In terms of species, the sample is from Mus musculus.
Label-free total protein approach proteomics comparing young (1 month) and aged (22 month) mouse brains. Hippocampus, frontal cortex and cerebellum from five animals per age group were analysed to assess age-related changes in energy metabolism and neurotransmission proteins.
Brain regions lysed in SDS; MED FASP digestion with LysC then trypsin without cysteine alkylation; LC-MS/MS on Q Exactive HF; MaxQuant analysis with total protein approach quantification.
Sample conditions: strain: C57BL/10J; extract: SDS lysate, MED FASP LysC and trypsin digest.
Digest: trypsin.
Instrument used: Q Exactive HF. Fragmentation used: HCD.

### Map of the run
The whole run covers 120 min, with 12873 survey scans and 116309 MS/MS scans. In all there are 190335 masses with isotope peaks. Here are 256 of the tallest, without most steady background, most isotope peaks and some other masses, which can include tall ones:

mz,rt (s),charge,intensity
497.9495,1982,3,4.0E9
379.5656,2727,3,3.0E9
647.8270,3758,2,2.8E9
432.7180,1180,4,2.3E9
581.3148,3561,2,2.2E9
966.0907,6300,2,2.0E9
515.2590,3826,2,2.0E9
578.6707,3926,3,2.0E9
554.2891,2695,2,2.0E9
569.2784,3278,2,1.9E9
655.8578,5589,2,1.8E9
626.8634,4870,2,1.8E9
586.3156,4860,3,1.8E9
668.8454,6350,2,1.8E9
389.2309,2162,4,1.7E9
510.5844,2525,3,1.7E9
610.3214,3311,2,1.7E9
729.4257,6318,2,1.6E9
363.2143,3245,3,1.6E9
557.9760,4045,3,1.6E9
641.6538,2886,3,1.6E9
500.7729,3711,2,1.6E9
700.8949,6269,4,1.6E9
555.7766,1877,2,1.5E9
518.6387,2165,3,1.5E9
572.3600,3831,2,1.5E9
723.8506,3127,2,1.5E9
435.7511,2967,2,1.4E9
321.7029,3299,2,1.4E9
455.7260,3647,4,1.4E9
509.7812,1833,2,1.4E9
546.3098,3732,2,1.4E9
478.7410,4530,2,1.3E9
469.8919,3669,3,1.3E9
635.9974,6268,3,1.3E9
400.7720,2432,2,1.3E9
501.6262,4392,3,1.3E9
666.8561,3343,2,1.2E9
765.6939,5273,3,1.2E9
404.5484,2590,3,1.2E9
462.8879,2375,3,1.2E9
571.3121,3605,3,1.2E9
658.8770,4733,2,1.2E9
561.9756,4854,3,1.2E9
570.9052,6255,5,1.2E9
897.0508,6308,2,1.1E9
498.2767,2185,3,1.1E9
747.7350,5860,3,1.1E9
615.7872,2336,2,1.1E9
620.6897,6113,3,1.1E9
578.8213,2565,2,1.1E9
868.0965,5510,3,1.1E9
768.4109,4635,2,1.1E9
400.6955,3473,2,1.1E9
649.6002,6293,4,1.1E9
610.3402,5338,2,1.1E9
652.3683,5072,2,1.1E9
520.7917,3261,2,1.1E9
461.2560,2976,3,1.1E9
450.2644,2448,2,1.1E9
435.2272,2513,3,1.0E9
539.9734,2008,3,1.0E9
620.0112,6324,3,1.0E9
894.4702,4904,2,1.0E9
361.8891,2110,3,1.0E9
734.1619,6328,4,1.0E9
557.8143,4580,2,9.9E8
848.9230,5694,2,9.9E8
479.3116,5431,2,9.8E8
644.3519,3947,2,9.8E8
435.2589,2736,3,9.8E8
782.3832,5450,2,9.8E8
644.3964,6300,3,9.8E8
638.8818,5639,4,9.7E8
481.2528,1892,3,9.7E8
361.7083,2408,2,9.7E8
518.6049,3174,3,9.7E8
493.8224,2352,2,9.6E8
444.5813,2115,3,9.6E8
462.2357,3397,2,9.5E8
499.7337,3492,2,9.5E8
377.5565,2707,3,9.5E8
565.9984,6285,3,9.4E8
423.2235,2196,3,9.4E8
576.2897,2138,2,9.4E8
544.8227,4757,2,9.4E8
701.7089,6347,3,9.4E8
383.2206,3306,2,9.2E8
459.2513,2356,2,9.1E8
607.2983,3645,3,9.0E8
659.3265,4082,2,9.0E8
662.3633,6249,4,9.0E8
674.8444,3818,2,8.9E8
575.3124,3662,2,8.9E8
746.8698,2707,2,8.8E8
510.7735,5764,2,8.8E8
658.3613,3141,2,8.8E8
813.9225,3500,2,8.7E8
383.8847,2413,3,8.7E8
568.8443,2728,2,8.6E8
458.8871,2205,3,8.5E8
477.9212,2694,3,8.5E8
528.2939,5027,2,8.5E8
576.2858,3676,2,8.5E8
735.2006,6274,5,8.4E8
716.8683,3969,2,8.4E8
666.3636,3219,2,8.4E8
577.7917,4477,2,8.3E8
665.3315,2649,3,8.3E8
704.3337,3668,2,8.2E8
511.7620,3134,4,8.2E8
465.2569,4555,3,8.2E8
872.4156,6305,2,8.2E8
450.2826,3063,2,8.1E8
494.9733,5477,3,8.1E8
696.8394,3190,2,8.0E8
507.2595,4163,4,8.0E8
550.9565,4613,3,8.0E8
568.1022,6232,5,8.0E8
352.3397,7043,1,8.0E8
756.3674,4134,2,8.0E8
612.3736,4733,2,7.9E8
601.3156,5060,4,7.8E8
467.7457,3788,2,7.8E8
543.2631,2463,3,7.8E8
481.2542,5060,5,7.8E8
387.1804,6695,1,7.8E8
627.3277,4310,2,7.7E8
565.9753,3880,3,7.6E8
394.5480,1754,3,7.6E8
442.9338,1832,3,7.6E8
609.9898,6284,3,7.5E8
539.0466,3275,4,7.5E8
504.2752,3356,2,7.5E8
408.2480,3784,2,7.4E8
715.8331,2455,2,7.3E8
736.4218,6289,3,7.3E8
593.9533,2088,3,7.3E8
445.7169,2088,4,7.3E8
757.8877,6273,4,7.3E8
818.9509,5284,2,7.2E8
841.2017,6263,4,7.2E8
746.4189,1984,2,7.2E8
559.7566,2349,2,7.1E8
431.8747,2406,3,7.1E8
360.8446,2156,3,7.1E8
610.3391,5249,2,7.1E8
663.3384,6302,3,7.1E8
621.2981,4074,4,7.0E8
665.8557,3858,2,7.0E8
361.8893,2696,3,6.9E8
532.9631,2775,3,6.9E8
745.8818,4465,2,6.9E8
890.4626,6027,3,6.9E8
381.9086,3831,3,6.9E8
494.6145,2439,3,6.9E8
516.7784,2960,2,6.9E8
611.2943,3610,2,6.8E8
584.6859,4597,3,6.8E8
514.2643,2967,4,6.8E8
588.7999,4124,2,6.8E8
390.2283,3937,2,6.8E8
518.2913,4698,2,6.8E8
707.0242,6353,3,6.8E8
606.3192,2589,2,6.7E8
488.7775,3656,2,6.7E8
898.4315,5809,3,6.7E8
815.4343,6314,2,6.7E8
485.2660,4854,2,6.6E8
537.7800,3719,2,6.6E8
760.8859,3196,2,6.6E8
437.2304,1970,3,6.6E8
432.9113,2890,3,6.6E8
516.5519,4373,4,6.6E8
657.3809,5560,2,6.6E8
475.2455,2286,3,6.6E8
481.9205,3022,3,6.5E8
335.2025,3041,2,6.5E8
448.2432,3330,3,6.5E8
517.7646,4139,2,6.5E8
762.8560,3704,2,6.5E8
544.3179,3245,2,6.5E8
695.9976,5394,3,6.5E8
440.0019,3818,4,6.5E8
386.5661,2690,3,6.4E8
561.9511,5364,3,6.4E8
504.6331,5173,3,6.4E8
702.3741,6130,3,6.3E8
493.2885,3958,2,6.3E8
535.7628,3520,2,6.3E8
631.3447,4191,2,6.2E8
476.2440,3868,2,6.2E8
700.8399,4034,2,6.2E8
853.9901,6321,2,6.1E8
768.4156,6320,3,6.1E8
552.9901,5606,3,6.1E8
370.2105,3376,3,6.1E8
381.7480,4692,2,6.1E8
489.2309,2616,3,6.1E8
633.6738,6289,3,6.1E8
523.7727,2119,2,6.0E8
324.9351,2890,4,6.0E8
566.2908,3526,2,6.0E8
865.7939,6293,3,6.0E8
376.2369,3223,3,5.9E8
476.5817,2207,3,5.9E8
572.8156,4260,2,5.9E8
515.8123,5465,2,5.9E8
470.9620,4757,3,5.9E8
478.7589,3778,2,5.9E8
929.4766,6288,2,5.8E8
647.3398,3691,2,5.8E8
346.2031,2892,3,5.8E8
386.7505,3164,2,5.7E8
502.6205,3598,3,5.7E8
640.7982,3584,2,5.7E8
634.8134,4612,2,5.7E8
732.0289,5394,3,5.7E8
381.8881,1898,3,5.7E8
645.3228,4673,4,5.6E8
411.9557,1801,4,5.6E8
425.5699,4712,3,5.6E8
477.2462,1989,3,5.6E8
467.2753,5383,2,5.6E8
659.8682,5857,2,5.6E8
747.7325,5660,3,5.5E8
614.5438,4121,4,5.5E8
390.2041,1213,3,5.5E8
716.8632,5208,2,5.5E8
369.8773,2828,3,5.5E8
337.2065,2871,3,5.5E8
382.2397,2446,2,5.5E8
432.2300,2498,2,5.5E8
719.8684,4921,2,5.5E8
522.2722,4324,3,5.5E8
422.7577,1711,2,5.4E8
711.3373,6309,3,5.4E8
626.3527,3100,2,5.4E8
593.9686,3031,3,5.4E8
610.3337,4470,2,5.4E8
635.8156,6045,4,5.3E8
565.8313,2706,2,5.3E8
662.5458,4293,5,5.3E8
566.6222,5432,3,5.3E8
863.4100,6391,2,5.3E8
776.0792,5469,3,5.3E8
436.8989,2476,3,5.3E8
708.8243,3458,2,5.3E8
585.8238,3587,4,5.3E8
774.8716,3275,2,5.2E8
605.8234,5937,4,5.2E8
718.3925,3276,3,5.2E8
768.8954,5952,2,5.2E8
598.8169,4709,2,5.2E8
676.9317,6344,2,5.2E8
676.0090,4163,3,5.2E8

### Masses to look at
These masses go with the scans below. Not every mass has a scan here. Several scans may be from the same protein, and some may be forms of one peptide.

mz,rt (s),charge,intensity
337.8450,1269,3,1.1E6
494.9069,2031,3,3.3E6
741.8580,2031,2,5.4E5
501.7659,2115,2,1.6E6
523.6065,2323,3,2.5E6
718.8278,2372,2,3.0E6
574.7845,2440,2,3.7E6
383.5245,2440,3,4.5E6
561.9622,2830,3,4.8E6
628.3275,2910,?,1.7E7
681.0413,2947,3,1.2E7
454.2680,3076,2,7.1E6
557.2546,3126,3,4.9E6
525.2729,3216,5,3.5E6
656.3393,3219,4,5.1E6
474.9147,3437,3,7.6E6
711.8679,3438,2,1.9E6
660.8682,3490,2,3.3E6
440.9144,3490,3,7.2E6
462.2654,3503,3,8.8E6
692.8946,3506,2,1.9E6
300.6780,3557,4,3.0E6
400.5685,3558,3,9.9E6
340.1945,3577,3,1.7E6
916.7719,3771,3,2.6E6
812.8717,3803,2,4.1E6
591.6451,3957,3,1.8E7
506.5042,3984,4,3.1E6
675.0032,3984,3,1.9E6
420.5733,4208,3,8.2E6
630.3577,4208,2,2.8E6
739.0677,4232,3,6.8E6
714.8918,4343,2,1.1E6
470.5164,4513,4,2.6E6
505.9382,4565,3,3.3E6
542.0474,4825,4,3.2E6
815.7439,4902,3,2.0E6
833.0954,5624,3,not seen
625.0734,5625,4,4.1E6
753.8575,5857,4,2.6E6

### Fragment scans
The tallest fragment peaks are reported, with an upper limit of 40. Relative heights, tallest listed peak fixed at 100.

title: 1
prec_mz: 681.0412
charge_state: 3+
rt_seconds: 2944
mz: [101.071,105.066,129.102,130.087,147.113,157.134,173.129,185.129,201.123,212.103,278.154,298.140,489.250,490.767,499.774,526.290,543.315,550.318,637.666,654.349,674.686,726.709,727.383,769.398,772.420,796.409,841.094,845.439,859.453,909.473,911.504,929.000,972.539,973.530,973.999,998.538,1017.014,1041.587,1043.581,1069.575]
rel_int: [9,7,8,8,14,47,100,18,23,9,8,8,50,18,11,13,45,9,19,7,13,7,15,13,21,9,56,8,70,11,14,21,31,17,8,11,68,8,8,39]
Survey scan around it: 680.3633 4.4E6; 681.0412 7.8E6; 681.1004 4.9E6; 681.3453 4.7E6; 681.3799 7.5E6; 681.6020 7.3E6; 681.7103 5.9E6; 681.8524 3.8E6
Proposed sequence: AIGQRLSGQSAISTQPEAVK
Confidence: 0.90
Source protein: Microtubule-actin cross-linking factor 1, isoforms 1/2/3/4 (Macf1, Q9QXZ0)
Peak assignments: {"101.071": "Q immonium", "129.102": "y(1)-H2O", "130.087": "y(1)-NH3", "147.113": "y(1)", "157.134": "a(2)", "173.129": "internal-LS-CO", "185.129": "b(2)", "201.123": "internal-LS", "298.140": "internal-PEA", "490.767": "b(10)-H2O^2", "499.774": "b(10)^2", "526.290": "y(5)-NH3", "543.315": "y(5)", "654.349": "y(6)-NH3", "772.420": "y(7)", "859.453": "y(8)", "911.504": "b(9)", "929.000": "y(18)^2", "972.539": "y(9)", "998.538": "b(10)", "1041.587": "a(11)", "1043.581": "y(10)", "1069.575": "b(11)"}

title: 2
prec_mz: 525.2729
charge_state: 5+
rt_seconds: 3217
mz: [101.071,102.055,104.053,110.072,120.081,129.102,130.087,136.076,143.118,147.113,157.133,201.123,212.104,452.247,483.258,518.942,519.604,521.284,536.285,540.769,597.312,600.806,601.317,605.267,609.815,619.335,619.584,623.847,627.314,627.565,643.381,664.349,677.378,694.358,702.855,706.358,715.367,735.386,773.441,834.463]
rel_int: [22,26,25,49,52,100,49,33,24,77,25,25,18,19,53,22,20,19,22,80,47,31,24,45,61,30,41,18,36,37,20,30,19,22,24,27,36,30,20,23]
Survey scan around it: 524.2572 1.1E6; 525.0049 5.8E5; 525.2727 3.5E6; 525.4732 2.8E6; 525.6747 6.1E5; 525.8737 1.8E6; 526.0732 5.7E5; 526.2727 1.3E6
Proposed sequence: VAEQLRHPASEPNLDLERYQEK
Confidence: 0.90
Source protein: Microtubule-actin cross-linking factor 1, isoforms 1/2/3/4 (Macf1, Q9QXZ0)
Peak assignments: {"101.071": "Q immonium", "102.055": "E immonium", "110.072": "H immonium", "129.102": "y(1)-H2O", "130.087": "y(1)-NH3", "136.076": "Y immonium", "143.118": "a(2)", "147.113": "y(1)", "212.104": "internal-PN", "483.258": "y(7)^2", "536.285": "b(10)-H2O^2", "540.769": "y(8)^2", "597.312": "y(9)^2", "600.806": "b(11)-H2O^2", "609.815": "b(11)^2", "702.855": "y(11)^2", "706.358": "y(5)-NH3", "715.367": "b(13)^2", "834.463": "b(7)"}

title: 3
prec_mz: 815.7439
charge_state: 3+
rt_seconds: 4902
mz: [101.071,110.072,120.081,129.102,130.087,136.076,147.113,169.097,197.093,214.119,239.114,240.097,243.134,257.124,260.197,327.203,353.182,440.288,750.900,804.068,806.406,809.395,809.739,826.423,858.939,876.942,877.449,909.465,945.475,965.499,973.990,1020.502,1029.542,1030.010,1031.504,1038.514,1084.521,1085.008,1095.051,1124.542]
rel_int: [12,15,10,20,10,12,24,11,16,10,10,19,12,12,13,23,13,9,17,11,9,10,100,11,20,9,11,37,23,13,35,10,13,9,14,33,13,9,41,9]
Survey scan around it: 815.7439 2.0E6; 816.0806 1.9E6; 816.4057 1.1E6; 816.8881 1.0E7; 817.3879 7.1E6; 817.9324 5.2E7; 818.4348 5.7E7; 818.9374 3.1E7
Proposed sequence: QQLEETSEIRSDLGQLDNEIK
Confidence: 0.90
Source protein: Microtubule-actin cross-linking factor 1, isoforms 1/2/3/4 (Macf1, Q9QXZ0)
Peak assignments: {"101.071": "a(1)", "129.102": "y(1)-H2O", "130.087": "y(1)-NH3", "147.113": "y(1)", "239.114": "b(2)-H2O", "240.097": "b(2)-NH3", "243.134": "internal-LE", "257.124": "b(2)", "260.197": "y(2)", "353.182": "b(3)-NH3", "750.900": "y(13)^2", "809.739": "prec-H2O^3", "858.939": "y(15)^2", "909.465": "y(16)^2", "973.990": "y(17)^2", "1029.542": "y(9)", "1030.010": "y(18)-NH3^2", "1038.514": "y(18)^2", "1084.521": "b(19)-H2O^2", "1085.008": "b(19)-NH3^2", "1095.051": "y(19)^2"}

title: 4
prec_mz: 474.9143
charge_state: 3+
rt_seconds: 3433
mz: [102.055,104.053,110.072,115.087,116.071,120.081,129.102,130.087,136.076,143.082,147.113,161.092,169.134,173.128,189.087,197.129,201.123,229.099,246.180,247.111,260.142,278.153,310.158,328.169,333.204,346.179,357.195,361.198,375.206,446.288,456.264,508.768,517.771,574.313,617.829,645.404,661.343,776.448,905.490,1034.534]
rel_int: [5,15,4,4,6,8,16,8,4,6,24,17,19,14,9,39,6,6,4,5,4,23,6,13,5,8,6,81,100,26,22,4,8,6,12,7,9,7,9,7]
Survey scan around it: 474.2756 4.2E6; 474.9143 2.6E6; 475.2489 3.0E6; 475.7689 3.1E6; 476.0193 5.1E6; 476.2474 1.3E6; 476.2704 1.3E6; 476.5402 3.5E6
Proposed sequence: TSSLEEMTQRLK
Confidence: 0.99
Source protein: Microtubule-actin cross-linking factor 1, isoforms 1/2/3/4 (Macf1, Q9QXZ0)
Peak assignments: {"102.055": "E immonium", "104.053": "M immonium", "129.102": "y(1)-H2O", "130.087": "y(1)-NH3", "147.113": "y(1)", "161.092": "a(2)", "189.087": "b(2)", "508.768": "y(8)-H2O^2", "517.771": "y(8)^2", "574.313": "y(9)^2", "617.829": "y(10)^2", "645.404": "y(5)", "661.343": "y(11)^2", "776.448": "y(6)", "905.490": "y(7)", "1034.534": "y(8)"}

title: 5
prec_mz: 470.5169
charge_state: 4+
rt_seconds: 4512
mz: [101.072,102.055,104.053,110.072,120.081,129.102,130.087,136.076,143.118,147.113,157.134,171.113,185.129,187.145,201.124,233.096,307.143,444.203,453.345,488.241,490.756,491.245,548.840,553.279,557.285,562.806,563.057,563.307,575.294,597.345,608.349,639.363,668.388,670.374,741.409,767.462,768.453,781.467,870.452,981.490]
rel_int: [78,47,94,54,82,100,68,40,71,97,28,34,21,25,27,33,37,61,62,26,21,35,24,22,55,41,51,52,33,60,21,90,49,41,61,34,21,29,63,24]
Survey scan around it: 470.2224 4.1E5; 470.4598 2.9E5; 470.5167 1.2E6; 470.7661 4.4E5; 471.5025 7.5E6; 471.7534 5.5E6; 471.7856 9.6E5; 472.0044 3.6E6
Proposed sequence: VAQRIAQLQEALLHCGK selected as M+1
Confidence: 0.99
Source protein: Microtubule-actin cross-linking factor 1, isoforms 1/2/3/4 (Macf1, Q9QXZ0)
Peak assignments: {"101.072": "Q immonium", "102.055": "E immonium", "110.072": "H immonium", "129.102": "y(1)-H2O", "130.087": "y(1)-NH3", "143.118": "a(2)", "147.113": "y(1)", "171.113": "b(2)", "307.143": "y(3)", "444.203": "y(4)", "490.756": "y(9)-H2O^2", "491.245": "y(9)-NH3^2", "557.285": "y(5)", "670.374": "y(6)", "741.409": "y(7)", "870.452": "y(8)", "981.490": "y(9)-NH3"}

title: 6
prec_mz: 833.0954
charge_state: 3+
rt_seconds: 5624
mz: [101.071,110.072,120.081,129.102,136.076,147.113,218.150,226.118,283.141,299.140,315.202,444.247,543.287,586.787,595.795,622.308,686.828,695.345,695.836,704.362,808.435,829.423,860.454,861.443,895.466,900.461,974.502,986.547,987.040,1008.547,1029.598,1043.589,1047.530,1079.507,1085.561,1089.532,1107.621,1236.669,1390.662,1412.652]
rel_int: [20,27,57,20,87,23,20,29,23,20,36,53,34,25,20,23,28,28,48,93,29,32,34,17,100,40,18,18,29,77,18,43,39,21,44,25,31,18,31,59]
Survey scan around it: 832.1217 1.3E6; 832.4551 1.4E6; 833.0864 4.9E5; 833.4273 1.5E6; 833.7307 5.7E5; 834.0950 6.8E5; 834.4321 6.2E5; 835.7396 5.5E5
Proposed sequence: QDVFRSLQDTAEVLSLENHPAK
Confidence: 0.99
Source protein: Microtubule-actin cross-linking factor 1, isoforms 1/2/3/4 (Macf1, Q9QXZ0)
Peak assignments: {"101.071": "a(1)", "110.072": "H immonium", "120.081": "F immonium", "129.102": "y(1)-H2O", "147.113": "y(1)", "218.150": "y(2)", "315.202": "y(3)", "586.787": "b(10)-H2O^2", "595.795": "b(10)^2", "622.308": "b(11)-H2O^2", "686.828": "b(12)-H2O^2", "695.345": "y(6)", "695.836": "b(12)^2", "808.435": "y(7)", "829.423": "b(7)-NH3", "895.466": "y(8)", "974.502": "b(8)", "1008.547": "y(9)", "1089.532": "b(9)", "1107.621": "y(10)", "1236.669": "y(11)", "1390.662": "b(12)"}

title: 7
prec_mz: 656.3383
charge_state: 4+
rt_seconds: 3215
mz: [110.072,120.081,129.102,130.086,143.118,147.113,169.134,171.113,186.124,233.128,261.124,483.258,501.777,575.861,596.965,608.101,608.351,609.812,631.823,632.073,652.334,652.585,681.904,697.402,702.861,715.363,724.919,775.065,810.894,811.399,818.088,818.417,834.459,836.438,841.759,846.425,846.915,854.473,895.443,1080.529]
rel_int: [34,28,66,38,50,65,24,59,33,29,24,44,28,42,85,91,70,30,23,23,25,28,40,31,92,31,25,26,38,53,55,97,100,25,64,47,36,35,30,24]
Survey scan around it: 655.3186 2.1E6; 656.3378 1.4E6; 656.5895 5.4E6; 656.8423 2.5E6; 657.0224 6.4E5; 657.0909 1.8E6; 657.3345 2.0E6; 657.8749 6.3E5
The same neutral mass as scan 2, in a different charge state and at about the same time. Shared peaks include scan 2's b(7), b(11)^2, b(13)^2, y(1), y(7)^2 and y(11)^2.
Proposed sequence: VAEQLRHPASEPNLDLERYQEK
Confidence: 0.99
Source protein: Microtubule-actin cross-linking factor 1, isoforms 1/2/3/4 (Macf1, Q9QXZ0)
Peak assignments: {"110.072": "H immonium", "129.102": "y(1)-H2O", "130.086": "y(1)-NH3", "143.118": "a(2)", "147.113": "y(1)", "171.113": "b(2)", "483.258": "y(7)^2", "501.777": "b(9)^2", "596.965": "y(15)^3", "609.812": "b(11)^2", "697.402": "b(6)", "702.861": "y(11)^2", "715.363": "b(13)^2", "775.065": "y(19)^3", "810.894": "y(13)^2", "811.399": "y(13)^2+i", "818.088": "y(20)^3", "818.417": "y(20)^3+i", "834.459": "b(7)", "841.759": "y(21)^3", "846.425": "y(14)^2", "1080.529": "y(8)"}

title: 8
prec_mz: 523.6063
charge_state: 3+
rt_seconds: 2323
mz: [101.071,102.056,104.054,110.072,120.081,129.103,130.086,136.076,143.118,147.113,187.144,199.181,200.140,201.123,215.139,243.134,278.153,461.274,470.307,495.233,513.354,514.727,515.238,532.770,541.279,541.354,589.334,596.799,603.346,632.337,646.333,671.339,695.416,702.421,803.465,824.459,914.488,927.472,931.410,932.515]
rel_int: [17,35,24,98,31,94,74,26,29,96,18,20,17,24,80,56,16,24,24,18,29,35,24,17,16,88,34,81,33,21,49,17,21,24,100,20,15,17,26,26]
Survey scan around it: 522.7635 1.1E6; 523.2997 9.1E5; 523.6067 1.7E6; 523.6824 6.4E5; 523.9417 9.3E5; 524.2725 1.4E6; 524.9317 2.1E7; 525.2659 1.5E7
Proposed sequence: LRSLAPGECHQVMK
Confidence: 0.99
Source protein: Microtubule-actin cross-linking factor 1, isoforms 1/2/3/4 (Macf1, Q9QXZ0)
Peak assignments: {"101.071": "Q immonium", "102.056": "E immonium", "104.054": "M immonium", "110.072": "H immonium", "129.103": "y(1)-H2O", "130.086": "y(1)-NH3", "147.113": "y(1)", "201.123": "internal-SL", "278.153": "y(2)", "470.307": "b(4)", "513.354": "a(5)", "514.727": "y(9)^2", "532.770": "b(10)^2", "541.354": "b(5)", "596.799": "b(11)^2", "646.333": "b(12)^2", "695.416": "b(7)", "824.459": "b(8)", "927.472": "b(9)", "931.410": "y(8)"}

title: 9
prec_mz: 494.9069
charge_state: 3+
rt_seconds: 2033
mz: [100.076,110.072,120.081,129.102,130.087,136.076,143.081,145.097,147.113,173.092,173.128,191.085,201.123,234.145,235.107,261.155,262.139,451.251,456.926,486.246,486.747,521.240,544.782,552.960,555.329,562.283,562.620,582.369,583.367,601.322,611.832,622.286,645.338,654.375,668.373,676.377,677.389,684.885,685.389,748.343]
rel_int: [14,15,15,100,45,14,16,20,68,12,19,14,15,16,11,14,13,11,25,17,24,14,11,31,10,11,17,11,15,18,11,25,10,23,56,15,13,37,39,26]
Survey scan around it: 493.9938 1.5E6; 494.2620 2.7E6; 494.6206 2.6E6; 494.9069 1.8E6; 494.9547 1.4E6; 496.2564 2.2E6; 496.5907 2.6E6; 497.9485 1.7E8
Proposed sequence: QRVSSSCLTMENK
Confidence: 0.99
Source protein: Microtubule-actin cross-linking factor 1, isoforms 1/2/3/4 (Macf1, Q9QXZ0)
Peak assignments: {"129.102": "y(1)-H2O", "130.087": "y(1)-NH3", "147.113": "y(1)", "261.155": "y(2)", "521.240": "y(4)", "622.286": "y(5)", "645.338": "b(6)", "748.343": "b(7)"}

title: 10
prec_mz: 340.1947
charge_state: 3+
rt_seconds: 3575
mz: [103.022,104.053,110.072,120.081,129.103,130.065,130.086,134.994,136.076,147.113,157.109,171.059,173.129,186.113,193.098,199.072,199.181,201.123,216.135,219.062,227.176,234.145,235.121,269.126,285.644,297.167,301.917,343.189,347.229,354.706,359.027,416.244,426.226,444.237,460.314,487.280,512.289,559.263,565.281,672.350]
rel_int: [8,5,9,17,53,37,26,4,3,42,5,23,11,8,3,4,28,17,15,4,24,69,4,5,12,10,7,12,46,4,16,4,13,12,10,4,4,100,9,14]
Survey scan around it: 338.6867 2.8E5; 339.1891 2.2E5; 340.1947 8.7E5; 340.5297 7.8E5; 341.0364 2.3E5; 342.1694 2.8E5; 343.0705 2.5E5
Proposed sequence: RWTDLLSK
Confidence: 0.99
Source protein: Microtubule-actin cross-linking factor 1, isoforms 1/2/3/4 (Macf1, Q9QXZ0)
Peak assignments: {"129.103": "y(1)-H2O", "130.086": "y(1)-NH3", "147.113": "y(1)", "173.129": "internal-LS-CO", "199.181": "internal-LL-CO", "201.123": "internal-LS", "216.135": "y(2)-H2O", "227.176": "internal-LL", "234.145": "y(2)", "343.189": "b(2)", "347.229": "y(3)", "416.244": "a(3)", "426.226": "b(3)-H2O", "444.237": "b(3)", "460.314": "y(4)", "559.263": "b(4)", "672.350": "b(5)"}

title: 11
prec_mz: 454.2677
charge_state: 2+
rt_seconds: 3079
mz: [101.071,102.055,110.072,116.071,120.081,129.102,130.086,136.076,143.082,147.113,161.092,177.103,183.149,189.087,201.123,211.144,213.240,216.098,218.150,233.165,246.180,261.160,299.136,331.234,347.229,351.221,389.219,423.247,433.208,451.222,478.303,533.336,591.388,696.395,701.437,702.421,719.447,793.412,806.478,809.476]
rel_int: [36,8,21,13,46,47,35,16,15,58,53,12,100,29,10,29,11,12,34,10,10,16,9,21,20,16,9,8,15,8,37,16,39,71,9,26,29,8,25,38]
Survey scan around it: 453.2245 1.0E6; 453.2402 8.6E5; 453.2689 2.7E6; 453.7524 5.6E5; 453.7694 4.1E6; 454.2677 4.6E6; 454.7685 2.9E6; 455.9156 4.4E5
Proposed sequence: TSQIFLAK
Confidence: 0.99
Source protein: Microtubule-actin cross-linking factor 1, isoforms 1/2/3/4 (Macf1, Q9QXZ0)
Peak assignments: {"101.071": "Q immonium", "120.081": "F immonium", "129.102": "y(1)-H2O", "130.086": "y(1)-NH3", "147.113": "y(1)", "161.092": "a(2)", "189.087": "b(2)", "201.123": "y(2)-NH3", "216.098": "internal-SQ", "218.150": "y(2)", "233.165": "internal-IF-CO", "261.160": "internal-IF", "299.136": "b(3)-H2O", "331.234": "y(3)", "389.219": "internal-QIF", "478.303": "y(4)", "591.388": "y(5)", "702.421": "y(6)-NH3", "719.447": "y(6)", "806.478": "y(7)"}

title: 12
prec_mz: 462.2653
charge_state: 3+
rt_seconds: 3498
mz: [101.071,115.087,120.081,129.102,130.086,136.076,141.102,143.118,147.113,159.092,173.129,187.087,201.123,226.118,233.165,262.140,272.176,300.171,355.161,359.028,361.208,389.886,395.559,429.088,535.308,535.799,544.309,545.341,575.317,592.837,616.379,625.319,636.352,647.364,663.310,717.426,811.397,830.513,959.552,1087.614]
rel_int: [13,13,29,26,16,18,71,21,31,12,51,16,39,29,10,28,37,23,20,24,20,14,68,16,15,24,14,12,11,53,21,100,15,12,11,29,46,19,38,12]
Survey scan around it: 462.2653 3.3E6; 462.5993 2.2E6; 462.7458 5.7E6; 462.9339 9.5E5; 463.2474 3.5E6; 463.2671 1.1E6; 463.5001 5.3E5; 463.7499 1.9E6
Proposed sequence: LSPQELTALREK
Confidence: 0.99
Source protein: Microtubule-actin cross-linking factor 1, isoforms 1/2/3/4 (Macf1, Q9QXZ0)
Peak assignments: {"101.071": "Q immonium", "129.102": "y(1)-H2O", "130.086": "y(1)-NH3", "147.113": "y(1)", "173.129": "a(2)", "201.123": "b(2)", "355.161": "internal-PQE", "395.559": "y(10)^3", "535.308": "y(9)-H2O^2", "535.799": "y(9)-NH3^2", "544.309": "y(9)^2", "545.341": "y(4)", "592.837": "y(10)^2", "616.379": "y(5)", "636.352": "y(11)^2", "717.426": "y(6)", "830.513": "y(7)", "959.552": "y(8)", "1087.614": "y(9)"}

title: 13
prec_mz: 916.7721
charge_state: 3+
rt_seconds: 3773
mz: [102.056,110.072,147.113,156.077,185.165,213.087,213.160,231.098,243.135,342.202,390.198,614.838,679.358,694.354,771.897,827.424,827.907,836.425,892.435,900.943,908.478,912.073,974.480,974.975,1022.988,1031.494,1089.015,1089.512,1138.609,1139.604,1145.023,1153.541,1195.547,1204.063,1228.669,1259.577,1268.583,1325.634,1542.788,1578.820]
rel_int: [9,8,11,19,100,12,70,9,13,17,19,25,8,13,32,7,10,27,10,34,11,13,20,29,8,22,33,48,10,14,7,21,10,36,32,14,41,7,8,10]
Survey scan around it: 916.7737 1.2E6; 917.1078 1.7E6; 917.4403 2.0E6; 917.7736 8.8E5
Proposed sequence: VLETEN[Deamidated]NFEEGQEPSATRNLVNEK
Confidence: 0.90
Also possible: VLETENN[Deamidated]FEEGQEPSATRNLVNEK (prob. 0.10)
The fragments leave the site open.
Source protein: Microtubule-actin cross-linking factor 1, isoforms 1/2/3/4 (Macf1, Q9QXZ0)
Peak assignments under the best match: {"102.056": "E immonium", "147.113": "y(1)", "185.165": "a(2)", "213.087": "internal-ET-H2O", "213.160": "b(2)", "231.098": "internal-ET", "243.135": "internal-LE", "342.202": "b(3)", "390.198": "y(3)", "614.838": "y(11)^2", "679.358": "y(12)^2", "771.897": "y(14)^2", "827.424": "y(15)-H2O^2", "827.907": "y(15)-NH3^2", "836.425": "y(15)^2", "892.435": "y(16)-NH3^2", "900.943": "y(16)^2", "974.480": "y(17)^2", "974.975": "y(17)^2+i", "1022.988": "y(18)-NH3^2", "1031.494": "y(18)^2", "1089.015": "y(19)^2", "1089.512": "y(19)^2+i", "1145.023": "y(20)-NH3^2", "1153.541": "y(20)^2", "1195.547": "y(21)-NH3^2", "1204.063": "y(21)^2", "1228.669": "y(11)", "1259.577": "y(22)-H2O^2", "1268.583": "y(22)^2", "1542.788": "y(14)"}

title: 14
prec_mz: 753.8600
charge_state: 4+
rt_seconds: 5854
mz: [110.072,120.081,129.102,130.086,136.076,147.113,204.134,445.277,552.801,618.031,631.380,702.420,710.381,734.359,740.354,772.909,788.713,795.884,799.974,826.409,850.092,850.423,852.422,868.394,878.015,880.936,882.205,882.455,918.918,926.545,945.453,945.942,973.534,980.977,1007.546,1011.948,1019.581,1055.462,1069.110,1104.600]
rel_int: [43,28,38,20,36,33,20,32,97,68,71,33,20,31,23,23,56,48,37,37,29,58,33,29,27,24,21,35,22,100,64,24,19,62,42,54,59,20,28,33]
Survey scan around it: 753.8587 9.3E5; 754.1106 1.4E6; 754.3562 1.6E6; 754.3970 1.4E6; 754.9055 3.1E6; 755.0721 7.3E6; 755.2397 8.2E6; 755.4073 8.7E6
Proposed sequence: SSLEATHDMVTRFMETADSNSASVLQGK
Confidence: 0.90
Source protein: Microtubule-actin cross-linking factor 1, isoforms 1/2/3/4 (Macf1, Q9QXZ0)
Peak assignments: {"110.072": "H immonium", "120.081": "F immonium", "129.102": "y(1)-H2O", "130.086": "y(1)-NH3", "147.113": "y(1)", "204.134": "y(2)", "445.277": "y(4)", "631.380": "y(6)", "702.420": "y(7)", "868.394": "b(15)^2", "918.918": "b(16)^2", "1011.948": "b(18)^2", "1055.462": "b(19)^2"}

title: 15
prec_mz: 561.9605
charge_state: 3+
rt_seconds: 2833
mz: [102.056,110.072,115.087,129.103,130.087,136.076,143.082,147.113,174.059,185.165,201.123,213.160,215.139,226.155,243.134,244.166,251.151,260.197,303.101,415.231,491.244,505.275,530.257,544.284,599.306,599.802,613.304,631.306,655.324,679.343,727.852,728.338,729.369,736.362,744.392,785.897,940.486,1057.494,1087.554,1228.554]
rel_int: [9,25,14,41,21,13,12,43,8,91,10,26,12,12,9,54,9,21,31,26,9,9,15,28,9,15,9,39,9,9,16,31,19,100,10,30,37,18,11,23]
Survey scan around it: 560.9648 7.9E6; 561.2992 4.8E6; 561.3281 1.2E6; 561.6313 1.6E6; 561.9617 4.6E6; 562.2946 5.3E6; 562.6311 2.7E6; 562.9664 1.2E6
Proposed sequence: LVNIRNDDITDGNPK
Confidence: 0.99
Source protein: Microtubule-actin cross-linking factor 1, isoforms 1/2/3/4 (Macf1, Q9QXZ0) (or a close relative)
Peak assignments: {"129.103": "y(1)-H2O", "130.087": "y(1)-NH3", "147.113": "y(1)", "185.165": "a(2)", "213.160": "b(2)", "215.139": "internal-IT", "226.155": "y(2)-H2O", "244.166": "y(2)", "415.231": "y(4)", "491.244": "y(13)^3", "530.257": "y(5)", "631.306": "y(6)", "655.324": "b(12)-NH3^2", "679.343": "y(12)^2", "727.852": "y(13)-NH3^2", "736.362": "y(13)^2", "744.392": "y(7)", "785.897": "y(14)^2", "940.486": "b(8)"}

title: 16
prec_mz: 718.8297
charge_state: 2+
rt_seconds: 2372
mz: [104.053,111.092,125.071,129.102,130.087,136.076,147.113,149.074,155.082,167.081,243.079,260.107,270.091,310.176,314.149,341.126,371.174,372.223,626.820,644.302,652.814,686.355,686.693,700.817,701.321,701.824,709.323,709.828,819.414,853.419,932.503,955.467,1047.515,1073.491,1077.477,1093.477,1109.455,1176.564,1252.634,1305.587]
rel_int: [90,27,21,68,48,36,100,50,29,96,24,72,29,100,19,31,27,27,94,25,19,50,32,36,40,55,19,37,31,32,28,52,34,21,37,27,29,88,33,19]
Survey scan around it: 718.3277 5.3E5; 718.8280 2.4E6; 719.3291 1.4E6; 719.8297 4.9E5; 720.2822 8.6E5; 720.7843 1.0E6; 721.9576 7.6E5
Proposed sequence: MQEDLNSRWEK selected as M+1
Confidence: 0.45
Source protein: Microtubule-actin cross-linking factor 1, isoforms 1/2/3/4 (Macf1, Q9QXZ0), if the peptide is right
Peak assignments: {"104.053": "M immonium", "129.102": "y(1)-H2O", "130.087": "y(1)-NH3", "147.113": "y(1)", "243.079": "b(2)-NH3", "260.107": "b(2)", "644.302": "y(10)-NH3^2", "652.814": "y(10)^2", "709.323": "prec-H2O^2", "709.828": "prec-NH3^2", "819.414": "y(6)", "932.503": "y(7)", "1047.515": "y(8)", "1176.564": "y(9)"}

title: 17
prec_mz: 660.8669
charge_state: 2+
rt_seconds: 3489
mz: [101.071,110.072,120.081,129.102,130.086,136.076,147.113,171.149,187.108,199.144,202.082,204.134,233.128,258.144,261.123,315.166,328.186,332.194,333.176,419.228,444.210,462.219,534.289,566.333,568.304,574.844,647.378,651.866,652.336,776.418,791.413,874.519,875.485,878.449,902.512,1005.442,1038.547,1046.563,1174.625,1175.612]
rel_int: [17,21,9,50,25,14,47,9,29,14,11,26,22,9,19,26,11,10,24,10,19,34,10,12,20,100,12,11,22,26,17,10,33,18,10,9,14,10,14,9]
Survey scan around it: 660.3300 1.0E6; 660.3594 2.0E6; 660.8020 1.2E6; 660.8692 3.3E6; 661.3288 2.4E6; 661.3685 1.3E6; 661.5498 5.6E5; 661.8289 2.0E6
Proposed sequence: GDLRFVTISGQK
Confidence: 0.90
Source protein: Microtubule-actin cross-linking factor 1, isoforms 1/2/3/4 (Macf1, Q9QXZ0)
Peak assignments: {"101.071": "Q immonium", "120.081": "F immonium", "129.102": "y(1)-H2O", "130.086": "y(1)-NH3", "147.113": "y(1)", "258.144": "a(3)", "315.166": "y(3)-NH3", "332.194": "y(3)", "419.228": "y(4)", "566.333": "y(10)-NH3^2", "574.844": "y(10)^2", "651.866": "prec-H2O^2", "874.519": "a(8)", "902.512": "b(8)", "1046.563": "b(10)", "1174.625": "b(11)"}

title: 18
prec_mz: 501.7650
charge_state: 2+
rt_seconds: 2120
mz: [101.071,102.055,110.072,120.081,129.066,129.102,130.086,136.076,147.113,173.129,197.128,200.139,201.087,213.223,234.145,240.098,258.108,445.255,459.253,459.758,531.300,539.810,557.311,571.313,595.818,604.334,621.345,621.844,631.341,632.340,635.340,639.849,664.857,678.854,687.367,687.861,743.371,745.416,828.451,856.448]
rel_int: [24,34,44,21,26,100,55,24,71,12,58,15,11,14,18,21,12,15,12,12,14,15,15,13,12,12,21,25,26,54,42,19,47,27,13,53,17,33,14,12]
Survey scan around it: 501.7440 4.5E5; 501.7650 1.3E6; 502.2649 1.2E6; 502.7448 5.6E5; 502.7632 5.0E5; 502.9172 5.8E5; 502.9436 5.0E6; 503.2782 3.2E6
Proposed sequence: EQISEQLR
Confidence: 0.40
Source protein: Microtubule-actin cross-linking factor 1, isoforms 1/2/3/4 (Macf1, Q9QXZ0), if the peptide is right
Peak assignments: {"101.071": "Q immonium", "102.055": "a(1)", "240.098": "b(2)-H2O", "258.108": "b(2)", "632.340": "y(5)", "745.416": "y(6)", "856.448": "y(7)-NH3"}

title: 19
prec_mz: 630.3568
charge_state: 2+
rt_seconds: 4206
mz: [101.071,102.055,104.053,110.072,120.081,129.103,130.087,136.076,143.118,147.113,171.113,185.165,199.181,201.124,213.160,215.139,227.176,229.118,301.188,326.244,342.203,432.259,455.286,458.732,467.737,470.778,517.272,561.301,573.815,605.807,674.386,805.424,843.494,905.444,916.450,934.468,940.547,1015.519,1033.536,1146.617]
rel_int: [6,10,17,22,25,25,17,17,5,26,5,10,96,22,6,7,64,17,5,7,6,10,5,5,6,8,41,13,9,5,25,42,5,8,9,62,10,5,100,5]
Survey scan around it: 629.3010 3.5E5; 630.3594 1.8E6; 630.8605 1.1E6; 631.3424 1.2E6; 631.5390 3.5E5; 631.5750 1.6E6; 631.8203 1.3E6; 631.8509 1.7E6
Proposed sequence: LIVEMLEREK
Confidence: 0.99
Source protein: Microtubule-actin cross-linking factor 1, isoforms 1/2/3/4 (Macf1, Q9QXZ0)
Peak assignments: {"102.055": "E immonium", "104.053": "M immonium", "129.103": "y(1)-H2O", "130.087": "y(1)-NH3", "147.113": "y(1)", "185.165": "internal-IV-CO", "199.181": "a(2)", "201.124": "internal-VE-CO", "213.160": "internal-IV", "227.176": "b(2)", "229.118": "internal-VE", "326.244": "b(3)", "342.203": "internal-IVE", "432.259": "y(3)", "455.286": "b(4)", "458.732": "y(7)-H2O^2", "467.737": "y(7)^2", "517.272": "y(8)^2", "561.301": "y(4)", "573.815": "y(9)^2", "674.386": "y(5)", "805.424": "y(6)", "916.450": "y(7)-H2O", "934.468": "y(7)", "1015.519": "y(8)-H2O", "1033.536": "y(8)", "1146.617": "y(9)"}

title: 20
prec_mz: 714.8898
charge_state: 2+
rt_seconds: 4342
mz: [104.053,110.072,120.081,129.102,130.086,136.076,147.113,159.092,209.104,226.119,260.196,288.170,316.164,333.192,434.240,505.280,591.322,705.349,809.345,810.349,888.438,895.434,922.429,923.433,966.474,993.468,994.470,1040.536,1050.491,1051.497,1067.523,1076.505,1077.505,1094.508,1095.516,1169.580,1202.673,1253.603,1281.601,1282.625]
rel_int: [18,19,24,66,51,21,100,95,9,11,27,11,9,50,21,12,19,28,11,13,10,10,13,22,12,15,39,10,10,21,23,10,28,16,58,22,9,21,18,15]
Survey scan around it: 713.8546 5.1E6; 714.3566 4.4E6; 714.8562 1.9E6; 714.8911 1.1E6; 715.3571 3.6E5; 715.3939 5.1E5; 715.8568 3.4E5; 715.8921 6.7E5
Proposed sequence: LNDALDRLEELK
Confidence: 0.90
Source protein: a variant or close relative of Microtubule-actin cross-linking factor 1, isoforms 1/2/3/4 (Macf1, Q9QXZ0)
Peak assignments: {"129.102": "y(1)-H2O", "130.086": "y(1)-NH3", "147.113": "y(1)", "260.196": "y(2)", "1040.536": "b(9)", "1169.580": "b(10)"}
Probable second peptide in the scan: MDRQMFLATWK [z=2] - y(2) 333.192, y(3) 434.240, y(4) 505.280, b(6) 809.345, b(7) 922.429, b(8) 993.468, b(9) 1094.508

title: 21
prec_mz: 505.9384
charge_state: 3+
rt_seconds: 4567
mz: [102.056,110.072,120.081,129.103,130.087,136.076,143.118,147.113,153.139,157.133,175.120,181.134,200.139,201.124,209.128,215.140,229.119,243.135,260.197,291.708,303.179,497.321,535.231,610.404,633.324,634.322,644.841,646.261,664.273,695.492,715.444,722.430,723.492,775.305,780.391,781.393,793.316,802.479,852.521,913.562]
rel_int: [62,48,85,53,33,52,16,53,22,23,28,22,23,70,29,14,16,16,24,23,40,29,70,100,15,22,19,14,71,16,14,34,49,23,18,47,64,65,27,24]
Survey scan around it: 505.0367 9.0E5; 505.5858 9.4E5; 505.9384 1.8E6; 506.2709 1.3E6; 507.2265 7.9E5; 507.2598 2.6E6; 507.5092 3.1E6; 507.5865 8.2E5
Proposed sequence: NIRLLLEECEQR
Confidence: 0.99
Source protein: Microtubule-actin cross-linking factor 1, isoforms 1/2/3/4 (Macf1, Q9QXZ0)
Peak assignments: {"102.056": "E immonium", "175.120": "y(1)", "200.139": "a(2)", "303.179": "y(2)", "497.321": "b(4)", "535.231": "y(4)", "610.404": "b(5)", "644.841": "y(10)^2", "646.261": "y(5)-H2O", "664.273": "y(5)", "695.492": "a(6)", "723.492": "b(6)", "775.305": "y(6)-H2O", "793.316": "y(6)"}

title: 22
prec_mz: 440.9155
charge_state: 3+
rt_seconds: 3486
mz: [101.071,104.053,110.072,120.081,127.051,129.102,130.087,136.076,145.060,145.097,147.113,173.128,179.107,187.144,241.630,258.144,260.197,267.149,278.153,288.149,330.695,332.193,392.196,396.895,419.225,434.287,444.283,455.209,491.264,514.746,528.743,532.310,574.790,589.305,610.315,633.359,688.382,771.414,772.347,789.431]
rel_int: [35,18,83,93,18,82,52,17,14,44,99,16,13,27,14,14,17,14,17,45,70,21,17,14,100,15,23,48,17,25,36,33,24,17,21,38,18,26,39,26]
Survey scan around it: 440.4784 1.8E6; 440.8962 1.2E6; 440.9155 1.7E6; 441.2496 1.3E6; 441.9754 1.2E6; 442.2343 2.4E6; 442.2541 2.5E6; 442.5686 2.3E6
The same neutral mass as scan 17, in a different charge state and at about the same time. Recurring here: that scan's y(1), y(3) and y(4).
Proposed sequence: GDLRFVTISGQK
Confidence: 0.99
Source protein: Microtubule-actin cross-linking factor 1, isoforms 1/2/3/4 (Macf1, Q9QXZ0)
Peak assignments: {"101.071": "Q immonium", "120.081": "F immonium", "129.102": "y(1)-H2O", "130.087": "y(1)-NH3", "145.060": "a(2)", "147.113": "y(1)", "258.144": "a(3)", "332.193": "y(3)", "419.225": "y(4)", "532.310": "y(5)", "589.305": "b(5)", "633.359": "y(6)", "688.382": "b(6)", "771.414": "b(7)-H2O", "789.431": "b(7)"}

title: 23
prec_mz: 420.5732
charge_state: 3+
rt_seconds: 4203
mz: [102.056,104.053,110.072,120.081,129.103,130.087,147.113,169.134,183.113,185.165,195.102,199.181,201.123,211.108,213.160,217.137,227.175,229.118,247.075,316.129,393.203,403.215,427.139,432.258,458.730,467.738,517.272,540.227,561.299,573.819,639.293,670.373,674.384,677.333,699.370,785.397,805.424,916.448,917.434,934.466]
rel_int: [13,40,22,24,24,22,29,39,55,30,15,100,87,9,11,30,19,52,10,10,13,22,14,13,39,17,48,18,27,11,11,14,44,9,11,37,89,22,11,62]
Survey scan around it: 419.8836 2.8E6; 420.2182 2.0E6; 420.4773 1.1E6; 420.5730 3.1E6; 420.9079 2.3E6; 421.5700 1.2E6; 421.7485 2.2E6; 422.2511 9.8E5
The same neutral mass as scan 19, at another charge and at about the same time. Shared peaks include that scan's y(3), y(4), y(5), y(6), y(7), y(7)^2, y(8)^2 and y(9)^2.
Proposed sequence: LIVEMLEREK
Confidence: 0.99
Source protein: Microtubule-actin cross-linking factor 1, isoforms 1/2/3/4 (Macf1, Q9QXZ0)
Peak assignments: {"102.056": "E immonium", "104.053": "M immonium", "129.103": "y(1)-H2O", "130.087": "y(1)-NH3", "147.113": "y(1)", "185.165": "internal-IV-CO", "199.181": "a(2)", "201.123": "internal-VE-CO", "211.108": "internal-VE-H2O", "213.160": "internal-IV", "227.175": "b(2)", "229.118": "internal-VE", "403.215": "y(6)^2", "432.258": "y(3)", "458.730": "y(7)-H2O^2", "467.738": "y(7)^2", "517.272": "y(8)^2", "561.299": "y(4)", "573.819": "y(9)^2", "674.384": "y(5)", "805.424": "y(6)", "917.434": "y(7)-NH3", "934.466": "y(7)"}

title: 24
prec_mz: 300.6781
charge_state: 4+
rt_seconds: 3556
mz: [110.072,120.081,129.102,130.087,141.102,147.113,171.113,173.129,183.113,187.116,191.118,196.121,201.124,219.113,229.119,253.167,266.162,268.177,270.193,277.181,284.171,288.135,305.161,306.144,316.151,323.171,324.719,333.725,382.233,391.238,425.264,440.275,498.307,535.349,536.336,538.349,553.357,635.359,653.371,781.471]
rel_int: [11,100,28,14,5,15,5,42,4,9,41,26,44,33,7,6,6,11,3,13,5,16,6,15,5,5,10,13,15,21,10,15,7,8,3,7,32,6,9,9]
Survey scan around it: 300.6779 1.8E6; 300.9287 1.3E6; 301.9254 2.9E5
Proposed sequence: AFSIDIIRHK
Confidence: 0.99
Source protein: Microtubule-actin cross-linking factor 1, isoforms 1/2/3/4 (Macf1, Q9QXZ0)
Peak assignments: {"110.072": "H immonium", "120.081": "F immonium", "129.102": "y(1)-H2O", "130.087": "y(1)-NH3", "147.113": "y(1)", "173.129": "internal-SI-CO", "183.113": "internal-SI-H2O", "191.118": "a(2)", "201.124": "internal-SI", "219.113": "b(2)", "229.119": "internal-ID", "266.162": "y(2)-H2O", "270.193": "internal-IR", "277.181": "y(4)^2", "284.171": "y(2)", "288.135": "b(3)-H2O", "306.144": "b(3)", "316.151": "internal-SID", "333.725": "y(5)^2", "382.233": "y(6)-H2O^2", "391.238": "y(6)^2", "440.275": "y(3)", "498.307": "internal-DIIR", "535.349": "y(4)-H2O", "536.336": "y(4)-NH3", "553.357": "y(4)", "781.471": "y(6)"}

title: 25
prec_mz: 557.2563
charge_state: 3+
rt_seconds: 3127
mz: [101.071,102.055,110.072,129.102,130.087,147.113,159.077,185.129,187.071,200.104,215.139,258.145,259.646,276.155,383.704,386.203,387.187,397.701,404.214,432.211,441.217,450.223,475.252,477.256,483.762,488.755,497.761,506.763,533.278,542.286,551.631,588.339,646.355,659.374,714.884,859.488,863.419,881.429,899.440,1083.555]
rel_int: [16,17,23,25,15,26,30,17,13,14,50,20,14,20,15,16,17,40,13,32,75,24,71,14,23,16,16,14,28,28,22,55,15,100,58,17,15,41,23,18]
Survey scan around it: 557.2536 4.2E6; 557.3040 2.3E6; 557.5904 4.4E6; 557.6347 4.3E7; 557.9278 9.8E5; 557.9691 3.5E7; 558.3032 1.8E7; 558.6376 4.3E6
Proposed sequence: QKEQQEYMEAQEK selected as M+1
Confidence: 0.90
Peak assignments: {"101.071": "a(1)", "102.055": "E immonium", "129.102": "y(1)-H2O", "130.087": "y(1)-NH3", "147.113": "y(1)", "258.145": "y(2)-H2O", "276.155": "y(2)", "386.203": "b(3)", "387.187": "y(3)-NH3", "404.214": "y(3)", "475.252": "y(4)"}

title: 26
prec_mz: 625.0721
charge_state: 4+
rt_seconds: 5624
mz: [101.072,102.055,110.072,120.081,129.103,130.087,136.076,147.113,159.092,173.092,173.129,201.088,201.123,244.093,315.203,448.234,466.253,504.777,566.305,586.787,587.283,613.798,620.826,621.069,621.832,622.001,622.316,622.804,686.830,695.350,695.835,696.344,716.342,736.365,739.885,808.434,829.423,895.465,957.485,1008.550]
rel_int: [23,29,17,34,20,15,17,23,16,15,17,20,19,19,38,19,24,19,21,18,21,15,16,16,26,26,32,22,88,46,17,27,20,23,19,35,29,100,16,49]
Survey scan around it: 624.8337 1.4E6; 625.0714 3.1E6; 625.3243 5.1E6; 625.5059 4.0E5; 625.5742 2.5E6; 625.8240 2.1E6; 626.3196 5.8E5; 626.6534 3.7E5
Same neutral mass as scan 6, at another charge and at about the same time. The peaks in common include that scan's b(12)^2, y(1), y(3), y(6), y(7), y(8) and y(9).
Proposed sequence: QDVFRSLQDTAEVLSLENHPAK
Confidence: 0.90
Source protein: Microtubule-actin cross-linking factor 1, isoforms 1/2/3/4 (Macf1, Q9QXZ0)
Peak assignments: {"101.072": "a(1)", "102.055": "E immonium", "110.072": "H immonium", "120.081": "F immonium", "129.103": "y(1)-H2O", "130.087": "y(1)-NH3", "147.113": "y(1)", "173.092": "internal-TA", "201.088": "internal-AE", "201.123": "y(2)-NH3", "244.093": "b(2)", "315.203": "y(3)", "448.234": "y(8)^2", "504.777": "y(9)^2", "566.305": "y(5)", "586.787": "b(10)-H2O^2", "587.283": "b(10)-NH3^2", "622.804": "b(11)-NH3^2", "686.830": "b(12)-H2O^2", "695.350": "y(6)", "695.835": "b(12)^2", "716.342": "b(6)-NH3", "736.365": "b(13)-H2O^2", "808.434": "y(7)", "829.423": "b(7)-NH3", "895.465": "y(8)", "957.485": "b(8)-NH3", "1008.550": "y(9)"}

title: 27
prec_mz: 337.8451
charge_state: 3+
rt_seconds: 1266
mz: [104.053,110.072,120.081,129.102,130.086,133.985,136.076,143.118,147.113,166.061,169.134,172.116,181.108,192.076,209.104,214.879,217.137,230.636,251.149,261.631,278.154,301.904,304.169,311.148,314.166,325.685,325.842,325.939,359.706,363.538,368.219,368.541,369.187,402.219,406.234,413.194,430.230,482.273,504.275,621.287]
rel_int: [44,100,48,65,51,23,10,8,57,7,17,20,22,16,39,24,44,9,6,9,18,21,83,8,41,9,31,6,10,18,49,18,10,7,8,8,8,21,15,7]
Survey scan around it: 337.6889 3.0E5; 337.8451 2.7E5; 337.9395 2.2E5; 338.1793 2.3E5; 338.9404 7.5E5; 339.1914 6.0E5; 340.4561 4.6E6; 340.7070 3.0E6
Proposed sequence: AHFQHLMK
Confidence: 0.95
Source protein: Microtubule-actin cross-linking factor 1, isoforms 1/2/3/4 (Macf1, Q9QXZ0)
Peak assignments: {"104.053": "M immonium", "110.072": "H immonium", "120.081": "F immonium", "129.102": "y(1)-H2O", "130.086": "y(1)-NH3", "147.113": "y(1)", "181.108": "a(2)", "209.104": "b(2)", "278.154": "y(2)", "311.148": "b(5)^2", "314.166": "y(7)^3", "402.219": "y(6)^2", "413.194": "internal-HFQ", "621.287": "b(5)"}

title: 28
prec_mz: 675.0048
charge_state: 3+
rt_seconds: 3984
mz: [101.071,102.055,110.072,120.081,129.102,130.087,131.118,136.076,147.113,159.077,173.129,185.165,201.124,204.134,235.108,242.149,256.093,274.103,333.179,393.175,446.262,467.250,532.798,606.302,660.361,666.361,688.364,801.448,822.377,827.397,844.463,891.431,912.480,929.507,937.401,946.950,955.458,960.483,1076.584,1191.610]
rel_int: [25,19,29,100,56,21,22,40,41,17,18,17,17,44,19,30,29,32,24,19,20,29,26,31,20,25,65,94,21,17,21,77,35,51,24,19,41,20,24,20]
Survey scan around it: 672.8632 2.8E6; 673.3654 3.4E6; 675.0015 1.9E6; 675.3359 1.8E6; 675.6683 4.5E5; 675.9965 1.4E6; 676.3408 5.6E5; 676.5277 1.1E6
Proposed sequence: IQALRFDIEDSEAECRK
Confidence: 0.90
Source protein: Microtubule-actin cross-linking factor 1, isoforms 1/2/3/4 (Macf1, Q9QXZ0)
Peak assignments: {"101.071": "Q immonium", "102.055": "E immonium", "120.081": "F immonium", "129.102": "y(1)-H2O", "130.087": "y(1)-NH3", "147.113": "y(1)", "242.149": "b(2)", "606.302": "y(5)", "822.377": "y(7)", "844.463": "b(7)", "891.431": "y(15)^2", "937.401": "y(8)", "946.950": "y(16)-NH3^2", "955.458": "y(16)^2"}

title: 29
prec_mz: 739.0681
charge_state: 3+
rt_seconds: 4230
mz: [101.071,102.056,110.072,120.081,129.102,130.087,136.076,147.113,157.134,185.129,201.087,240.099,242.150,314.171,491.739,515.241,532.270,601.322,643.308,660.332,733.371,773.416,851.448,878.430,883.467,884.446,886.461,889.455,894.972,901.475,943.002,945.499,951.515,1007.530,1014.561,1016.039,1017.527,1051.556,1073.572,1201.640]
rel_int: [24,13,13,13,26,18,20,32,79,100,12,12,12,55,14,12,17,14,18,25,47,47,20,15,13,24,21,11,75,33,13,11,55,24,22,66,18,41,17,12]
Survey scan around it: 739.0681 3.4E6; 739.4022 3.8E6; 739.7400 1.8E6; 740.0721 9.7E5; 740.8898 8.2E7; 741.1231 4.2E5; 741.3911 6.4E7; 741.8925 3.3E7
Proposed sequence: LAELSQRFQQLQLQQQEK
Confidence: 0.99
Source protein: Microtubule-actin cross-linking factor 1, isoforms 1/2/3/4 (Macf1, Q9QXZ0)
Peak assignments: {"101.071": "Q immonium", "102.056": "E immonium", "120.081": "F immonium", "129.102": "y(1)-H2O", "130.087": "y(1)-NH3", "147.113": "y(1)", "157.134": "a(2)", "185.129": "b(2)", "201.087": "internal-AE", "242.150": "internal-QL", "314.171": "b(3)", "515.241": "y(4)-NH3", "532.270": "y(4)", "601.322": "b(10)^2", "643.308": "y(5)-NH3", "660.332": "y(5)", "773.416": "y(6)", "851.448": "y(13)^2", "883.467": "y(7)-H2O", "884.446": "y(7)-NH3", "886.461": "y(14)-NH3^2", "894.972": "y(14)^2", "901.475": "y(7)", "943.002": "y(15)-NH3^2", "951.515": "y(15)^2", "1007.530": "y(16)-NH3^2", "1014.561": "y(8)", "1016.039": "y(16)^2", "1051.556": "y(17)^2", "1073.572": "b(9)", "1201.640": "b(10)"}

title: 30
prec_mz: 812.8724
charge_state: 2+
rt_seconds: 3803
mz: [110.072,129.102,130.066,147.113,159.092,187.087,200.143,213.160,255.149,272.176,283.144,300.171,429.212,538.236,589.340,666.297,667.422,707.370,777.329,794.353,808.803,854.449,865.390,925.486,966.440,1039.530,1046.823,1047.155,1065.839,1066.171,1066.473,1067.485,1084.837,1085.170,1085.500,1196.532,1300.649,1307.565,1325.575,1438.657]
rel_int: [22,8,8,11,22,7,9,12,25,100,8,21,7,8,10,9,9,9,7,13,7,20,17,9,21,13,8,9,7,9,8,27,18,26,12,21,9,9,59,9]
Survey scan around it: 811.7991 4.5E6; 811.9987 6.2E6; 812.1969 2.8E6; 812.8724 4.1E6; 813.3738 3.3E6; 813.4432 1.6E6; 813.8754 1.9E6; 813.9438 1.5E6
Proposed sequence: WIEETTAQQEMMK
Confidence: 0.99
Source protein: Microtubule-actin cross-linking factor 1, isoforms 1/2/3/4 (Macf1, Q9QXZ0)
Peak assignments: {"129.102": "y(1)-H2O", "147.113": "y(1)", "159.092": "W immonium", "272.176": "a(2)", "300.171": "b(2)", "429.212": "b(3)", "538.236": "y(4)", "666.297": "y(5)", "777.329": "y(6)-NH3", "794.353": "y(6)", "865.390": "y(7)", "966.440": "y(8)", "1067.485": "y(9)", "1196.532": "y(10)", "1307.565": "y(11)-H2O", "1325.575": "y(11)", "1438.657": "y(12)"}

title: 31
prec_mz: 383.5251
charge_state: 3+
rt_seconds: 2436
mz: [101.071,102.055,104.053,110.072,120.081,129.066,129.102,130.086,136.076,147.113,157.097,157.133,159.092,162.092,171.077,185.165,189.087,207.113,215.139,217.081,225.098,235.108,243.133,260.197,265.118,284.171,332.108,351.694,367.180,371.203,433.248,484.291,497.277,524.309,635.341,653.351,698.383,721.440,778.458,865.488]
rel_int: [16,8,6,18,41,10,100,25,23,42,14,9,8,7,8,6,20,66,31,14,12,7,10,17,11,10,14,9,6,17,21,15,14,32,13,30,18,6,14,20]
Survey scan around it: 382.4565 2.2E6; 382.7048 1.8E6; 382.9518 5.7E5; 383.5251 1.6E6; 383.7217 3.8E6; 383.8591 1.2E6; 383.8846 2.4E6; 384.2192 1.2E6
Proposed sequence: SFSEDVISHK
Confidence: 0.99
Source protein: Microtubule-actin cross-linking factor 1, isoforms 1/2/3/4 (Macf1, Q9QXZ0) (or a close relative)
Peak assignments: {"102.055": "E immonium", "110.072": "H immonium", "120.081": "F immonium", "129.102": "y(1)-H2O", "130.086": "y(1)-NH3", "147.113": "y(1)", "207.113": "a(2)", "235.108": "b(2)", "284.171": "y(2)", "332.108": "internal-SED", "371.203": "y(3)", "484.291": "y(4)", "698.383": "y(6)"}

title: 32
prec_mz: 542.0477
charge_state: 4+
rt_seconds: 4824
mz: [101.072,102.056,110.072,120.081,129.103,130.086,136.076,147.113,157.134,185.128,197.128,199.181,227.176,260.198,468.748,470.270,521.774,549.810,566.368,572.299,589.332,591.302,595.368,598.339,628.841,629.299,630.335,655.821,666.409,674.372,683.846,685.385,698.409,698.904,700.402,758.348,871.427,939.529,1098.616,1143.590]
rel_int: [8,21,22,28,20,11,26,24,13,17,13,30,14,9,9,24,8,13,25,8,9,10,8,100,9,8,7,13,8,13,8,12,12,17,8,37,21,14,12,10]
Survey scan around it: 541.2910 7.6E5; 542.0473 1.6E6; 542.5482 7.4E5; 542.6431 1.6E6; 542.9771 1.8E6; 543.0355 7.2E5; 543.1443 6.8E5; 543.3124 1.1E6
Proposed sequence: GHFSSLELVPPSTLTTTHLK
Confidence: 0.90
Source protein: Microtubule-actin cross-linking factor 1, isoforms 1/2/3/4 (Macf1, Q9QXZ0)
Peak assignments: {"102.056": "E immonium", "110.072": "H immonium", "120.081": "F immonium", "129.103": "y(1)-H2O", "130.086": "y(1)-NH3", "147.113": "y(1)", "197.128": "internal-VP", "260.198": "y(2)", "549.810": "y(10)^2", "589.332": "y(11)-H2O^2", "598.339": "y(11)^2", "629.299": "b(6)", "700.402": "y(6)", "758.348": "b(7)", "871.427": "b(8)", "1098.616": "y(10)"}

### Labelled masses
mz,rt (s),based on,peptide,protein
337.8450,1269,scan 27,AHFQHLMK,Macf1
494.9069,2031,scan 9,QRVSSSCLTMENK,Macf1
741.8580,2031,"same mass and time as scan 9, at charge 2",QRVSSSCLTMENK,Macf1
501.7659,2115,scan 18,EQISEQLR (only a guess),"Macf1, if the peptide is right"
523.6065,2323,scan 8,LRSLAPGECHQVMK,Macf1
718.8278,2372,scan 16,MQEDLNSRWEK selected as M+1 (only a guess),"Macf1, if the peptide is right"
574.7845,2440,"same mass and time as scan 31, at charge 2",SFSEDVISHK,Macf1 (or a close relative)
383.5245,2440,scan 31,SFSEDVISHK,Macf1 (or a close relative)
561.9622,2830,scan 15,LVNIRNDDITDGNPK,Macf1 (or a close relative)
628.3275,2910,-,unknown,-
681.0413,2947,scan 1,AIGQRLSGQSAISTQPEAVK,Macf1
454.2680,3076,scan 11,TSQIFLAK,Macf1
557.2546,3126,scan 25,QKEQQEYMEAQEK selected as M+1,-
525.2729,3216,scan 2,VAEQLRHPASEPNLDLERYQEK,Macf1
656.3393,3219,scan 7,VAEQLRHPASEPNLDLERYQEK,Macf1
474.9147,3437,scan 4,TSSLEEMTQRLK,Macf1
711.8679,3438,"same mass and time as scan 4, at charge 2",TSSLEEMTQRLK,Macf1
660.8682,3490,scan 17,GDLRFVTISGQK,Macf1
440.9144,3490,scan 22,GDLRFVTISGQK,Macf1
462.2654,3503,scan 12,LSPQELTALREK,Macf1
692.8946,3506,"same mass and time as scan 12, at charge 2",LSPQELTALREK,Macf1
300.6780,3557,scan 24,AFSIDIIRHK,Macf1
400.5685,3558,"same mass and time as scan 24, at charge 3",AFSIDIIRHK,Macf1
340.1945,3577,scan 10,RWTDLLSK,Macf1
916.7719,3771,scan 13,VLETEN[Deamidated]NFEEGQEPSATRNLVNEK (site uncertain),Macf1
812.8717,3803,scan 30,WIEETTAQQEMMK,Macf1
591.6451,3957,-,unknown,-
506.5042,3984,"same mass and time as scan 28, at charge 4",IQALRFDIEDSEAECRK,Macf1
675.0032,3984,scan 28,IQALRFDIEDSEAECRK,Macf1
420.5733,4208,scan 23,LIVEMLEREK,Macf1
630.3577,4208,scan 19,LIVEMLEREK,Macf1
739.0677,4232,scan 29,LAELSQRFQQLQLQQQEK,Macf1
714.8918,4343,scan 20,LNDALDRLEELK,a variant or close relative of Macf1
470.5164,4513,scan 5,VAQRIAQLQEALLHCGK selected as M+1,Macf1
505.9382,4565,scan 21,NIRLLLEECEQR,Macf1
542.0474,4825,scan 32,GHFSSLELVPPSTLTTTHLK,Macf1
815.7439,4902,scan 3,QQLEETSEIRSDLGQLDNEIK,Macf1
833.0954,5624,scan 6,QDVFRSLQDTAEVLSLENHPAK,Macf1
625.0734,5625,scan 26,QDVFRSLQDTAEVLSLENHPAK,Macf1
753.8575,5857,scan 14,SSLEATHDMVTRFMETADSNSASVLQGK,Macf1

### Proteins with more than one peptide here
- Scans 1, 2, 3, 4, 5, 6, 7, 8, 9, 10, 11, 12, 13, 14, 15, 17, 19, 20, 21, 22, 23, 24, 26, 27, 28, 29, 30, 31 and 32: 25 peptides of Microtubule-actin cross-linking factor 1, isoforms 1/2/3/4 (Macf1, Q9QXZ0) or of its close relatives. Scans 16 and 18 may belong here too.